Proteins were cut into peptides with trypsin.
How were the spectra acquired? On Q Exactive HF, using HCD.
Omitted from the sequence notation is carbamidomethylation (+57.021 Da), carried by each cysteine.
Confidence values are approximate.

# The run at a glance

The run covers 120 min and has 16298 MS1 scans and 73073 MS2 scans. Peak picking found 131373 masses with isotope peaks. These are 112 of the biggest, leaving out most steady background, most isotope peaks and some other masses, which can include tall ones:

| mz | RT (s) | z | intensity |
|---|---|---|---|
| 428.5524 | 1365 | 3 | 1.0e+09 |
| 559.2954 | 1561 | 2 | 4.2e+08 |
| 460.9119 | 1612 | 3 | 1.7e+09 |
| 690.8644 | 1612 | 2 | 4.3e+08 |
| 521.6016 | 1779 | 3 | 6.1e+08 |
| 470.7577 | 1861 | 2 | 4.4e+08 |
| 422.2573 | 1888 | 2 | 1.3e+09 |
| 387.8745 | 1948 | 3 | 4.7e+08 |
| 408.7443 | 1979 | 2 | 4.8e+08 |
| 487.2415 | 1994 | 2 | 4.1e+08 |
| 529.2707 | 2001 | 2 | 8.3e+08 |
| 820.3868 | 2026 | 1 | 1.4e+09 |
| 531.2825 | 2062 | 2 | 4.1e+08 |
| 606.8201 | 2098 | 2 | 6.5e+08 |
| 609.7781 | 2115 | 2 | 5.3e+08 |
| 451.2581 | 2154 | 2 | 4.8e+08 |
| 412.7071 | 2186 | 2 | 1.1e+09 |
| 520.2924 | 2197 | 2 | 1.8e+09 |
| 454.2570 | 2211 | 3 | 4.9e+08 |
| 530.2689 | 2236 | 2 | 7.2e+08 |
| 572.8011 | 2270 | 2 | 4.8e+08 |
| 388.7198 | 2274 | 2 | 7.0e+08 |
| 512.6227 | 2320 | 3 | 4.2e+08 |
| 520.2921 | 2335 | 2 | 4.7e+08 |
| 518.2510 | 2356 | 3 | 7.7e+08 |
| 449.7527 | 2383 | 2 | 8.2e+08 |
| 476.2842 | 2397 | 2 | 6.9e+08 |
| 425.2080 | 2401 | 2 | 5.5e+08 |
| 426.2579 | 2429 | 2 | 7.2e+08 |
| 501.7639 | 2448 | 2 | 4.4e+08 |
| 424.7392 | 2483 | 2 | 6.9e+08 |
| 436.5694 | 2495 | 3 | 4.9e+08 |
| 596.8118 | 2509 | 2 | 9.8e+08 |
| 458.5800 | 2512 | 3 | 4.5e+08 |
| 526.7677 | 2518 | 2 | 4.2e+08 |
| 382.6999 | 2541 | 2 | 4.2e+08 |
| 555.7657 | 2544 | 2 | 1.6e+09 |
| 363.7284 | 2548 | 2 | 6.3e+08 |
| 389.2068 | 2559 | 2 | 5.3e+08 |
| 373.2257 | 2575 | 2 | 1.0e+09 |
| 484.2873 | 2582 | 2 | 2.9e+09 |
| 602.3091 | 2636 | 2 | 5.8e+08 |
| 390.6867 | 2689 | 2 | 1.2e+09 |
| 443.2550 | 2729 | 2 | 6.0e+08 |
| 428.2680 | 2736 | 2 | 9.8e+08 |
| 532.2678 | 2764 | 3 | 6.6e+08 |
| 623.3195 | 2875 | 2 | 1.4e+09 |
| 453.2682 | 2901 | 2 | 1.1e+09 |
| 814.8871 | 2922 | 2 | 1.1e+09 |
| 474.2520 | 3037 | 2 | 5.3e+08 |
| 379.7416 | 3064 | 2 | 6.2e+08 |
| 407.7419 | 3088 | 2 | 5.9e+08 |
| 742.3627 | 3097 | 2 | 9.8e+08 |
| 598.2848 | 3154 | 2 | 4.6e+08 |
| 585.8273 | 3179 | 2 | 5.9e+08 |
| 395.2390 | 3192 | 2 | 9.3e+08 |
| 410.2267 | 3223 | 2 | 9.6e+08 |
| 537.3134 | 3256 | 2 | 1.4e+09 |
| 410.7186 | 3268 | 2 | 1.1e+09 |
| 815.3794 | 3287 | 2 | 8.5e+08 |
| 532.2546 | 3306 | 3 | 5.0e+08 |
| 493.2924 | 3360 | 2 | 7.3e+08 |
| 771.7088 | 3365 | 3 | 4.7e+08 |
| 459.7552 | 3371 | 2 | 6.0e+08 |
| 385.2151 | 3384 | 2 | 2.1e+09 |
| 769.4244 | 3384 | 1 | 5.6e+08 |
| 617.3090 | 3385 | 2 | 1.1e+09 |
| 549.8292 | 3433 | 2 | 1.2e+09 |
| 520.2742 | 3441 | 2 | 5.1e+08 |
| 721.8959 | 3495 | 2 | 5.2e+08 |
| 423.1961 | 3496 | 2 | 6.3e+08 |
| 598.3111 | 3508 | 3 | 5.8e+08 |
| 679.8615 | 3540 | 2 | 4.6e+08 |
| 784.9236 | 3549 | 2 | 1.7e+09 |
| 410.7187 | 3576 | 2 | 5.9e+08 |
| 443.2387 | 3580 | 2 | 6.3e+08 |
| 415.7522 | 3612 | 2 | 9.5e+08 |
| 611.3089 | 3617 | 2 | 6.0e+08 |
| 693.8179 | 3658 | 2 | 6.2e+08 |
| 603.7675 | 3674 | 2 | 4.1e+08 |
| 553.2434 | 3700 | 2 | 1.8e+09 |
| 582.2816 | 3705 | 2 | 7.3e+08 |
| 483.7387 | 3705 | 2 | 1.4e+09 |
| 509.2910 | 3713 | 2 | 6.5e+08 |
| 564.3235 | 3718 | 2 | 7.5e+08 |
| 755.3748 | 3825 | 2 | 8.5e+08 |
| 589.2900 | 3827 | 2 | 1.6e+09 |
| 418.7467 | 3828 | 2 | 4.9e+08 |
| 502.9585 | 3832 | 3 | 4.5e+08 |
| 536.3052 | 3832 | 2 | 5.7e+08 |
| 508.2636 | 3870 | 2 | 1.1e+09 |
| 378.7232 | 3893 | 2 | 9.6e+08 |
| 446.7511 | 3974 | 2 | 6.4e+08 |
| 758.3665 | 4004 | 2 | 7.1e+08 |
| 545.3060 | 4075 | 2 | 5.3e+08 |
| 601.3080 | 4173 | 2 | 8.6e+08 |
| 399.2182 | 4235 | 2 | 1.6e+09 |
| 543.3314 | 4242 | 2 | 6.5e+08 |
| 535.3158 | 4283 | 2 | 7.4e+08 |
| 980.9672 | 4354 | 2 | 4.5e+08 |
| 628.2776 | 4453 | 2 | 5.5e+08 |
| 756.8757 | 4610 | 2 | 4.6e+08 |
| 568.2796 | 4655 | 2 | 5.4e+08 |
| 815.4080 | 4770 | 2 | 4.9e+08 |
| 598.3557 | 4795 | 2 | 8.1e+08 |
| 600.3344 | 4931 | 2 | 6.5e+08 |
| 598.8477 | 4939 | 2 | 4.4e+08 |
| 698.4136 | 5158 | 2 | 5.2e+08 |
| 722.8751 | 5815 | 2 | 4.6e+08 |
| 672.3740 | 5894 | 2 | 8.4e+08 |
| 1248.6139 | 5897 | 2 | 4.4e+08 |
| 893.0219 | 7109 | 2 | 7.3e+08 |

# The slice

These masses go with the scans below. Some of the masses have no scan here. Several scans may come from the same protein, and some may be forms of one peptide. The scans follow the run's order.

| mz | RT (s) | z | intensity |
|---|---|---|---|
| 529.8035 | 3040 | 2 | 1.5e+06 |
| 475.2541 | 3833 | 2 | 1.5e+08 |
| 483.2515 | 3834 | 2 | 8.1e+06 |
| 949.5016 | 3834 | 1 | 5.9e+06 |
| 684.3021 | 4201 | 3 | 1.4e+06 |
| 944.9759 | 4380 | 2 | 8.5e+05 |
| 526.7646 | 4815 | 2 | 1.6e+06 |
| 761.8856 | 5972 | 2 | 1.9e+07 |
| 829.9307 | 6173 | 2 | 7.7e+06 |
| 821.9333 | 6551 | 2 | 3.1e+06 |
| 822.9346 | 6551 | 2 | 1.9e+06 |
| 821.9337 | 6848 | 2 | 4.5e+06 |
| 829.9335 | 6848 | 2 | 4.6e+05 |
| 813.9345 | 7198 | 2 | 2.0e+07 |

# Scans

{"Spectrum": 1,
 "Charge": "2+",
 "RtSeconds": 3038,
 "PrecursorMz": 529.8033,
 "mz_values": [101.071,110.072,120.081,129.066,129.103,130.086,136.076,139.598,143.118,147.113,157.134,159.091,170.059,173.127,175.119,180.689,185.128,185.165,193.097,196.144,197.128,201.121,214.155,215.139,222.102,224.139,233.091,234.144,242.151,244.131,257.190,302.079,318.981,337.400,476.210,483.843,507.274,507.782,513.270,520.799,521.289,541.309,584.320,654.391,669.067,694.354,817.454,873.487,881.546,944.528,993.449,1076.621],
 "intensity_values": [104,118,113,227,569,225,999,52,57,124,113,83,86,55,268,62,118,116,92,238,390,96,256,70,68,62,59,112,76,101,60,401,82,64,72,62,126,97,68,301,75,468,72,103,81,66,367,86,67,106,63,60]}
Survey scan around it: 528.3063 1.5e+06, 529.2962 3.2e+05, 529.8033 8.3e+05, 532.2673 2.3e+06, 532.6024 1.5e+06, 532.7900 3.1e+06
Fragment annotation:
136.076  immonium Y
129.103  y1-H2O
541.309  y5
817.454  y7
520.799  prec-H2O^2+
214.155  a2
130.086  y1-NH3
147.113  y1
110.072  immonium H
234.144  y2
101.071  a1
654.391  y6
201.121  LS internal
242.151  b2
521.289  prec-NH3^2+
224.139  b2-H2O
173.127  LS-CO internal
Best match: QIYLGHLSK 0.99

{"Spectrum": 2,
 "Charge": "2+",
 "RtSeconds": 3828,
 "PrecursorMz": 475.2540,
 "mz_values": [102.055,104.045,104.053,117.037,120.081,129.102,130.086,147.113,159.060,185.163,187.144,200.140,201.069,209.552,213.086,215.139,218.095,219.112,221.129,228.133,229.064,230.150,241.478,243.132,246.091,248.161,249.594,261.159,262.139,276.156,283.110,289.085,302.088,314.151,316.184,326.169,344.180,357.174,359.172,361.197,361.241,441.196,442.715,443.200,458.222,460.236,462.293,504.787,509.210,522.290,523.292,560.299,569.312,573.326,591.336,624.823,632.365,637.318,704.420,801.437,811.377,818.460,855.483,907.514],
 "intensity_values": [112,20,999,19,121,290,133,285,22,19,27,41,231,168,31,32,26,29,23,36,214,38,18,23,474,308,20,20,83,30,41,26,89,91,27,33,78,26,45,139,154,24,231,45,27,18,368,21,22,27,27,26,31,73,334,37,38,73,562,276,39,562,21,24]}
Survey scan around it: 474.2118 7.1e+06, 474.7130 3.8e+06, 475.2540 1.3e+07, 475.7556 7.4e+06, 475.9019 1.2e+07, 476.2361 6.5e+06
Fragment annotation:
104.053  immonium M
704.420  y6
818.460  y7
246.091  b2
462.293  y4
591.336  y5
248.161  y2
129.102  y1-H2O
147.113  y1
801.437  y7-NH3
229.064  b2-NH3
361.241  y3
130.086  y1-NH3
102.055  immonium E
344.180  LET internal
573.326  y5-H2O
359.172  b3
200.140  NL-CO internal
230.150  y2-H2O
228.133  NL internal
326.169  LET-H2O internal
215.139  TL internal
187.144  TL-CO internal
458.222  NLET internal
316.184  TLT internal
357.174  NLE internal
218.095  a2
243.132  LE internal
Best match: MNLETLTK 0.99

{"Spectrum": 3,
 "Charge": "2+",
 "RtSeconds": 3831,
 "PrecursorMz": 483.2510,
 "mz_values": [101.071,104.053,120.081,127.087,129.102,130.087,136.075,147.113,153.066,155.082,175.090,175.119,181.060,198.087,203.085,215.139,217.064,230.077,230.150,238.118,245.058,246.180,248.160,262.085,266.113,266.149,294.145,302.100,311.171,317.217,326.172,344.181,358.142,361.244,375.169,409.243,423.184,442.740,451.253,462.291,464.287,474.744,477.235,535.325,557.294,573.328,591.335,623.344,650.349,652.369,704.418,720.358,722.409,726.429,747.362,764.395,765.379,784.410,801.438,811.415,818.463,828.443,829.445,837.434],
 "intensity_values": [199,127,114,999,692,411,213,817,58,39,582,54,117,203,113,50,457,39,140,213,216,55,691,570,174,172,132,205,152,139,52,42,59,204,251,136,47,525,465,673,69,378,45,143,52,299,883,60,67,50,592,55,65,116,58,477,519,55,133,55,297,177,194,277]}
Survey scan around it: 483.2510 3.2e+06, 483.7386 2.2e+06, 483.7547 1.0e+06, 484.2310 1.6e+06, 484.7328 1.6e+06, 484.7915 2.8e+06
Compared with scan 2, the neutral mass is about 15.99 Da heavier. The peaks in common include scan 2's y1, y2, y3, y4, y5, y6 and y7. Shifted by that mass: scan 2's b2 to 262.085, b3 to 375.169.
Fragment annotation:
591.335  y5
147.113  y1
129.102  y1-H2O
248.160  y2
462.291  y4
704.418  y6
262.085  b2
451.253  prec-CH4SO^2+
130.087  y1-NH3
474.744  prec-NH3^2+
573.328  y5-H2O
818.463  y7
375.169  b3
245.058  b2-NH3
361.244  y3
198.087  b2-CH4SO
311.171  b3-CH4SO
230.150  y2-H2O
801.438  y7-NH3
104.053  immonium M
358.142  b3-NH3
326.172  LET-H2O internal
215.139  TL internal
344.181  LET internal
Best match: M(ox)NLETLTK 0.99
Probable co-eluting peptide: AMNDAFGIK, 2+, precursor 483.74. Ions: b2 203.085, y3 317.217, y4 464.287, y5 535.325, y6 650.349, y7 764.395

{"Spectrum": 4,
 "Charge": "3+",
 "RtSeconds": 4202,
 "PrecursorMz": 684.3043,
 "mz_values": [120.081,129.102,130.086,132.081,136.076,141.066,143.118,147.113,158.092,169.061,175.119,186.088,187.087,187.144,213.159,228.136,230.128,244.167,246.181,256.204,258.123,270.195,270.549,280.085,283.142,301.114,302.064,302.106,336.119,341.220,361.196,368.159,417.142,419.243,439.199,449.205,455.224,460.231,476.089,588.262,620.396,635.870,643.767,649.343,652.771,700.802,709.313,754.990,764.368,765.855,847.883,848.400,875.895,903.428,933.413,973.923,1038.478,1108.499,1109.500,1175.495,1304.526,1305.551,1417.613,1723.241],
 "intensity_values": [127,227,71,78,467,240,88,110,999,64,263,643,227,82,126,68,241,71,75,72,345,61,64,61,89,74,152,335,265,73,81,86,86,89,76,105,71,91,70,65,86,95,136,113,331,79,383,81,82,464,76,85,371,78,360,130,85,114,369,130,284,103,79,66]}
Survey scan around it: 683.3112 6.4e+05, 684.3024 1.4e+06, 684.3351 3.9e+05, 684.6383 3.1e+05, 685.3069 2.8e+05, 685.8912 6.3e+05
Fragment annotation:
158.092  a2
186.088  b2
136.076  immonium Y
765.855  y12^2+
709.313  y11^2+
875.895  y14^2+
933.413  y15^2+
652.771  y10^2+
1304.526  y10
336.119  DGY internal
175.119  y1
643.767  y10-H2O^2+
1175.495  y9
649.343  y5
449.205  DGYL internal
419.243  y3
764.368  y6
700.802  y11-NH3^2+
1417.613  y11
301.114  b3
169.061  b2-NH3
270.195  y2-H2O
Best match: NADGYLIECNHDTEMLR 0.99

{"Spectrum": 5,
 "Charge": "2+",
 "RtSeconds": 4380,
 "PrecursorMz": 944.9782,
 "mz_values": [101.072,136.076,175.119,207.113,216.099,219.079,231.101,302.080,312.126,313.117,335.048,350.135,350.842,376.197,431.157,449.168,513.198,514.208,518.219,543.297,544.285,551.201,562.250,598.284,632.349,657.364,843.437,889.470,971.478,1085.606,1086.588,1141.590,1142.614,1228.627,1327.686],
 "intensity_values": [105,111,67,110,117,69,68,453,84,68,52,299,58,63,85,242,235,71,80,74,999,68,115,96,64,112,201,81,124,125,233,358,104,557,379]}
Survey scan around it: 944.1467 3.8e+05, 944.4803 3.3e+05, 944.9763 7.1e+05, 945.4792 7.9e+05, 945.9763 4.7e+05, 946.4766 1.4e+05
Fragment annotation: nothing assigned
Best match: unidentified

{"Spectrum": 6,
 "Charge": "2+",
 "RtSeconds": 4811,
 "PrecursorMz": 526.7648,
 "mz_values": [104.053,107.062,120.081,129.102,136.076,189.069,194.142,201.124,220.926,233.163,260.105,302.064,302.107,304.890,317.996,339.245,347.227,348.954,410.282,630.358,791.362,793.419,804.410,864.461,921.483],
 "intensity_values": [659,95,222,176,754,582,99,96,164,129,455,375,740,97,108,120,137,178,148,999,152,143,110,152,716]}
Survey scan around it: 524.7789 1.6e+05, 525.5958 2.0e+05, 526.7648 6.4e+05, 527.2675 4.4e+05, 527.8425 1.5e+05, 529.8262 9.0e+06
Fragment annotation:
630.358  y5
136.076  immonium Y
921.483  y8
104.053  immonium M
189.069  b2
260.105  b3
129.102  y1-H2O
864.461  y7
793.419  y6
347.227  y3
201.124  SL internal
Best match: MGAYPWSLK 0.99

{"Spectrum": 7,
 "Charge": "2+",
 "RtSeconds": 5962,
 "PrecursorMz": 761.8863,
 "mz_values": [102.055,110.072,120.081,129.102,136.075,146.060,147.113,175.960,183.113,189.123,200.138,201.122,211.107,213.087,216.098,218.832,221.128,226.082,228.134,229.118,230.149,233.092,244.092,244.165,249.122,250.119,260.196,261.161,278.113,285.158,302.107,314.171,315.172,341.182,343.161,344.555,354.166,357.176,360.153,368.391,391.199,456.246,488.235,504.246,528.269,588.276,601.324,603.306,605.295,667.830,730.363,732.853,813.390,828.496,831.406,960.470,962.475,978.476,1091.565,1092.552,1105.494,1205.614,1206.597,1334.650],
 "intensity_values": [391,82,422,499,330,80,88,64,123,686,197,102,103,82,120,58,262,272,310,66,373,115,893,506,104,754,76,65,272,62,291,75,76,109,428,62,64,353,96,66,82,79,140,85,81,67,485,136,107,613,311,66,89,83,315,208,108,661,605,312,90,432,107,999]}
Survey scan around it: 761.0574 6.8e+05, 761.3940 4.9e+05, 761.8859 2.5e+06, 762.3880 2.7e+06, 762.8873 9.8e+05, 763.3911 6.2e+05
Fragment annotation:
1334.650  b11
244.092  NE internal
189.123  y2
978.476  b8
667.830  b11^2+
1091.565  b9
601.324  b5
1205.614  b10
343.161  NEV internal
120.081  immonium F
102.055  immonium E
230.149  b2
357.176  b6-NH3^2+
831.406  b7
730.363  b6
228.134  LN internal
226.082  NE-H2O internal
221.128  TF-CO internal
960.470  b8-H2O
200.138  LN-CO internal
488.235  b4
603.306  b10^2+
216.098  NE-CO internal
341.182  b3-H2O
249.122  TF internal
211.107  EV-H2O internal
201.122  EV-CO internal
813.390  b7-H2O
504.246  FLNE internal
528.269  y5-NH3
456.246  LNEV internal
229.118  EV internal
261.161  FL internal
Best match: TKEEIETFLNEVA 0.99

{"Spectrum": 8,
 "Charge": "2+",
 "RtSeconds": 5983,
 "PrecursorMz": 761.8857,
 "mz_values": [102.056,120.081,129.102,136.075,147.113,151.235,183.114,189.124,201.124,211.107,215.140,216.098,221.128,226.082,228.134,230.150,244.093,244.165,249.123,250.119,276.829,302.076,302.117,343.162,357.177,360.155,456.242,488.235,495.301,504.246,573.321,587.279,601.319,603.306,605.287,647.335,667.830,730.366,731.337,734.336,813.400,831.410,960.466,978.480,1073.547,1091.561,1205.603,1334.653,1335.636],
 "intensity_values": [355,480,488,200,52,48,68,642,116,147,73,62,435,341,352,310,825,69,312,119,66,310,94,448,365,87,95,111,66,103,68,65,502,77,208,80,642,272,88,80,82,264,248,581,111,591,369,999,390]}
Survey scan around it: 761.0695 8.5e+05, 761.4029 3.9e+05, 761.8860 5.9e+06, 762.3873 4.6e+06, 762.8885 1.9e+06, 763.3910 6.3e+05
The same precursor as scan 7 and at about the same time. Shared peaks include scan 7's b7, b8, b9, b10, b10^2+, b11, b11^2+ and y2.
Fragment annotation:
1334.653  b11
244.093  NE internal
189.124  y2
667.830  b11^2+
1091.561  b9
978.480  b8
601.319  b5
120.081  immonium F
343.162  NEV internal
221.128  TF-CO internal
1205.603  b10
357.177  LNE internal
102.056  immonium E
228.134  LN internal
226.082  NE-H2O internal
249.123  TF internal
230.150  b2
730.366  b6
831.410  b7
960.466  b8-H2O
1073.547  b9-H2O
488.235  b4
504.246  FLNE internal
456.242  LNEV internal
813.400  b7-H2O
603.306  b10^2+
573.321  a5
216.098  NE-CO internal
Best match: TKEEIETFLNEVA 0.99

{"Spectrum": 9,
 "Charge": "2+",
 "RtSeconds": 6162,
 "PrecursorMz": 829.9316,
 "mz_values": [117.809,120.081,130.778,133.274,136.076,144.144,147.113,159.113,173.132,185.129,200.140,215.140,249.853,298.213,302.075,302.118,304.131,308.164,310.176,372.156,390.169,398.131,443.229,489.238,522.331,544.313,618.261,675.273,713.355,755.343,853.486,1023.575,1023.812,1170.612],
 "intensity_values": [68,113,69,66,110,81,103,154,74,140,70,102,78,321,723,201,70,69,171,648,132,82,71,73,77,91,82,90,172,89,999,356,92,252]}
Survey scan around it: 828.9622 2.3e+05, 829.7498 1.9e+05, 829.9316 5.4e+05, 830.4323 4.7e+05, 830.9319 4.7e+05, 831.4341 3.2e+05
Fragment annotation:
853.486  y7
372.156  b3-H2O
1023.575  y9
1170.612  y10
310.176  y2
390.169  b3
120.081  immonium F
136.076  immonium Y
147.113  y1
215.140  a2
544.313  PSFIV internal
675.273  b6-H2O
618.261  b5-H2O
522.331  y4
489.238  b4
304.131  VM(ox)G internal
Best match: ELM(ox)VM(ox)GIPSFIVYK 0.99

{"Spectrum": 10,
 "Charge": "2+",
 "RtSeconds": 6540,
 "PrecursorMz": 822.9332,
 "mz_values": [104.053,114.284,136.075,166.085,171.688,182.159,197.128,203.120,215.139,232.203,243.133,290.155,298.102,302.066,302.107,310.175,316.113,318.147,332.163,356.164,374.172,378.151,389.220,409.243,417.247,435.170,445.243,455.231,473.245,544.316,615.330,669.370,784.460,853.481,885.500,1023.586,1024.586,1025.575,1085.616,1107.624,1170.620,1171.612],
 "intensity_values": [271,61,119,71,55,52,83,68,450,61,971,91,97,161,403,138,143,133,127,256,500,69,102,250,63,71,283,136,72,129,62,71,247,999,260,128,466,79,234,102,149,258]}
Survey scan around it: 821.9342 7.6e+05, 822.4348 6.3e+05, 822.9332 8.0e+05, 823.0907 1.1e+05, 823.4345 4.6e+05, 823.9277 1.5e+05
Fragment annotation:
853.481  y7
243.133  b2
374.172  b3
1024.586  y9 13C
215.139  a2
445.243  a4
104.053  immonium M
356.164  b3-H2O
409.243  y3
1170.620  y10
310.175  y2
455.231  b4-H2O
318.147  M(ox)GI internal
1023.586  y9
136.075  immonium Y
473.245  b4
435.170  MVM(ox)G internal
378.151  MVM(ox) internal
Best match: ELMVM(ox)GIPSFIVYK via the M+2 peak 0.99

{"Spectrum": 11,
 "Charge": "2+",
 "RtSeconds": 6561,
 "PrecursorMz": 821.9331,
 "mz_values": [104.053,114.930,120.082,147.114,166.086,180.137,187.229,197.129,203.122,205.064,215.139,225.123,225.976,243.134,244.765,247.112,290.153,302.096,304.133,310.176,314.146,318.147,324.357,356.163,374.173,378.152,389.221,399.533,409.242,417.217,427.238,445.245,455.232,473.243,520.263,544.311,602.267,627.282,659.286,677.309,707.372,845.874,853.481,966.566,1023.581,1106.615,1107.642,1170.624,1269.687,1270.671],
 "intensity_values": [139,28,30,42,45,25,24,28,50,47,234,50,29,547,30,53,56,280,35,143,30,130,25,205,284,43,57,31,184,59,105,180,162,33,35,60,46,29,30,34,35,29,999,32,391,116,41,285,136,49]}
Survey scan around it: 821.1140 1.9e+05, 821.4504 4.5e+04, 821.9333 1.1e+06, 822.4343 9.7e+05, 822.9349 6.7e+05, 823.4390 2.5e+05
Against scan 9, this peptide measures about 16.00 Da lighter. The peaks in common include that scan's y1, y2, y7, y9 and y10. Shifted by that mass: scan 9's b3 to 374.173, b4 to 473.243.
Fragment annotation:
853.481  y7
243.134  b2
1023.581  y9
1170.624  y10
374.173  b3
215.139  a2
356.163  b3-H2O
409.242  y3
445.245  a4
455.232  b4-H2O
310.176  y2
104.053  immonium M
1269.687  y11
318.147  M(ox)GI internal
427.238  y7^2+
544.311  PSFIV internal
417.217  VM(ox)GI internal
247.112  VM(ox) internal
225.123  b2-H2O
205.064  M(ox)G internal
602.267  b5-H2O
378.152  MVM(ox) internal
147.114  y1
707.372  PSFIVY internal
304.133  VM(ox)G internal
677.309  b6
473.243  b4
966.566  y8
659.286  b6-H2O
120.082  immonium F
Best match: ELMVM(ox)GIPSFIVYK 0.99

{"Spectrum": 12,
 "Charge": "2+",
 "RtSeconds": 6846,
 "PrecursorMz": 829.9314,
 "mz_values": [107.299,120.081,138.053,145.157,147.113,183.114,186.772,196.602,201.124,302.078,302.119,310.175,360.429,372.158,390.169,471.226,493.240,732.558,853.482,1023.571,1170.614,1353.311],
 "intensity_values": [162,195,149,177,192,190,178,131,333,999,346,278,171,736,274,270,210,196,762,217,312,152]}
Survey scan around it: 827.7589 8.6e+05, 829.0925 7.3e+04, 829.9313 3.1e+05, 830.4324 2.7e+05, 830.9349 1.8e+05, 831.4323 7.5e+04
The same precursor as scan 9, but 11 min later. Shared peaks include scan 9's b3, y1, y2, y7, y9 and y10.
Fragment annotation:
853.482  y7
372.158  b3-H2O
1170.614  y10
310.175  y2
390.169  b3
471.226  b4-H2O
1023.571  y9
120.081  immonium F
147.113  y1
Best match: ELM(ox)VM(ox)GIPSFIVYK 0.90

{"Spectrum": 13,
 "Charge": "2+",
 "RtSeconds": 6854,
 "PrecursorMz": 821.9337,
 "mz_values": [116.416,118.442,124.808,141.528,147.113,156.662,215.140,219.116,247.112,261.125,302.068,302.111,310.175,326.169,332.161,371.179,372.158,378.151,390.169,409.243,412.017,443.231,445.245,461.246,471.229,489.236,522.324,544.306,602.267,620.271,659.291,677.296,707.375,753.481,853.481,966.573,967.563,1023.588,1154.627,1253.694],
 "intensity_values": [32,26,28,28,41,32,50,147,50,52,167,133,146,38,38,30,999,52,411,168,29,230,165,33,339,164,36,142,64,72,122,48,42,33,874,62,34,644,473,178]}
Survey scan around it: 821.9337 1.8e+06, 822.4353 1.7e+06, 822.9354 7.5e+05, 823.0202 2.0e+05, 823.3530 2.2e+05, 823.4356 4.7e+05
Same precursor as scan 11, but 5 min later. A modification may sit on another residue here, which would move the fragments between the two sites. Shared peaks include scan 11's b6, y1, y2, y3, y7, y8 and y9.
Fragment annotation:
372.158  b3-H2O
853.481  y7
1023.588  y9
1154.627  y10
390.169  b3
471.229  b4-H2O
1253.694  y11
409.243  y3
445.245  IPSF internal
489.236  b4
219.116  M(ox)V-CO internal
310.175  y2
659.291  b6-H2O
620.271  b5
602.267  b5-H2O
966.573  y8
378.151  M(ox)VM internal
261.125  LM(ox) internal
247.112  M(ox)V internal
215.140  a2
677.296  b6
707.375  PSFIVY internal
147.113  y1
326.169  b3-CH4SO
332.161  PSF internal
522.324  y4
Best match: ELM(ox)VMGIPSFIVYK 0.99

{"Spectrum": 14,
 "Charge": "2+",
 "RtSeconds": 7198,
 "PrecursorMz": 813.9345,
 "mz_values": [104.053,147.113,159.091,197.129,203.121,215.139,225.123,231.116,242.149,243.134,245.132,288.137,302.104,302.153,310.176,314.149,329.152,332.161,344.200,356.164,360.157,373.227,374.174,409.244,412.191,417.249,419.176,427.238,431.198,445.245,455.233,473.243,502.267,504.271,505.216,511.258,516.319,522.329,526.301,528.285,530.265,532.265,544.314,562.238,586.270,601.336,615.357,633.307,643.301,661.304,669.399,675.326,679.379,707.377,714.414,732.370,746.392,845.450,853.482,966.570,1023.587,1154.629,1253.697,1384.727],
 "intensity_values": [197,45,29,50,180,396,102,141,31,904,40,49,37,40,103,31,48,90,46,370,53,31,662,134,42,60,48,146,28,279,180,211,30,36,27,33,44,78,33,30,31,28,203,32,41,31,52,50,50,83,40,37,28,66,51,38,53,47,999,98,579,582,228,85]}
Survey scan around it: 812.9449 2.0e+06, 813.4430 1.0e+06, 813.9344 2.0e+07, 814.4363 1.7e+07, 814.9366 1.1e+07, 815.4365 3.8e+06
Relative to scan 11, this peptide measures about 16.00 Da lighter. Shared peaks include that scan's b3, b4, y1, y2, y3, y7, y8 and y9. Moved by the same mass: scan 11's b6 to 661.304, y10 to 1154.629, y11 to 1253.697.
Fragment annotation:
853.482  y7
243.134  b2
374.174  b3
1154.629  y10
1023.587  y9
215.139  a2
356.164  b3-H2O
445.245  a4
1253.697  y11
473.243  b4
544.314  PSFIV internal
104.053  immonium M
455.233  b4-H2O
203.121  MV-CO internal
231.116  MV internal
409.244  y3
310.176  y2
225.123  b2-H2O
966.570  y8
332.161  PSF internal
1384.727  y12
661.304  b6
522.329  y4
707.377  PSFIVY internal
633.307  a6
643.301  b6-H2O
288.137  VMG internal
419.176  MVMG internal
344.200  LMV internal
147.113  y1
586.270  b5-H2O
245.132  LM internal
302.153  MGI internal
669.399  y5
314.149  PSF-H2O internal
Best match: ELMVMGIPSFIVYK 0.99

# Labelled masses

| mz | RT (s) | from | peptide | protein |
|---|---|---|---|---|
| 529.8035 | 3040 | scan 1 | QIYLGHLSK | MBL fold metallo-hydrolase (A0A3Q8C888) |
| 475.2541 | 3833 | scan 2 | MNLETLTK | Thiol reductase thioredoxin (A0A3Q8CDR0) |
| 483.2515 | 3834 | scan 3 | M(ox)NLETLTK | Thiol reductase thioredoxin (A0A3Q8CDR0) |
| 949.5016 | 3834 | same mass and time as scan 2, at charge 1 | MNLETLTK | Thiol reductase thioredoxin (A0A3Q8CDR0) |
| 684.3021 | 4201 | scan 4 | NADGYLIECNHDTEMLR | MBL fold metallo-hydrolase (A0A3Q8C888) |
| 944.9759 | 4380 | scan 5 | unlabelled | - |
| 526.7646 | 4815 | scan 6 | MGAYPWSLK | MBL fold metallo-hydrolase (A0A3Q8C888) |
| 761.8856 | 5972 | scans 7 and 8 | TKEEIETFLNEVA | Thiol reductase thioredoxin (A0A3Q8CDR0) |
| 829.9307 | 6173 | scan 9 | ELM(ox)VM(ox)GIPSFIVYK | Thiol reductase thioredoxin (A0A3Q8CDR0) |
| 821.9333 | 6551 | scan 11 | ELMVM(ox)GIPSFIVYK | Thiol reductase thioredoxin (A0A3Q8CDR0) |
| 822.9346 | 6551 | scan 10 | ELMVM(ox)GIPSFIVYK via the M+2 peak | Thiol reductase thioredoxin (A0A3Q8CDR0) |
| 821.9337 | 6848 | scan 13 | ELM(ox)VMGIPSFIVYK | Thiol reductase thioredoxin (A0A3Q8CDR0) |
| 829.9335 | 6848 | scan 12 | ELM(ox)VM(ox)GIPSFIVYK | Thiol reductase thioredoxin (A0A3Q8CDR0) |
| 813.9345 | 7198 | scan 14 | ELMVMGIPSFIVYK | Thiol reductase thioredoxin (A0A3Q8CDR0) |

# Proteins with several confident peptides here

- Scans 1, 4 and 6: 3 peptides of MBL fold metallo-hydrolase (BSQ49_00175, A0A3Q8C888, Liquorilactobacillus hordei). These scans cover residues 167-192 and 221-229 of its 272 residues.
- Scans 2, 3, 7, 8, 9, 10, 11, 12, 13 and 14: 3 peptides of Thiol reductase thioredoxin (BSQ49_07955, A0A3Q8CDR0, Liquorilactobacillus hordei). These scans cover residues 7-14, 66-79 and 94-106 of its 106 residues.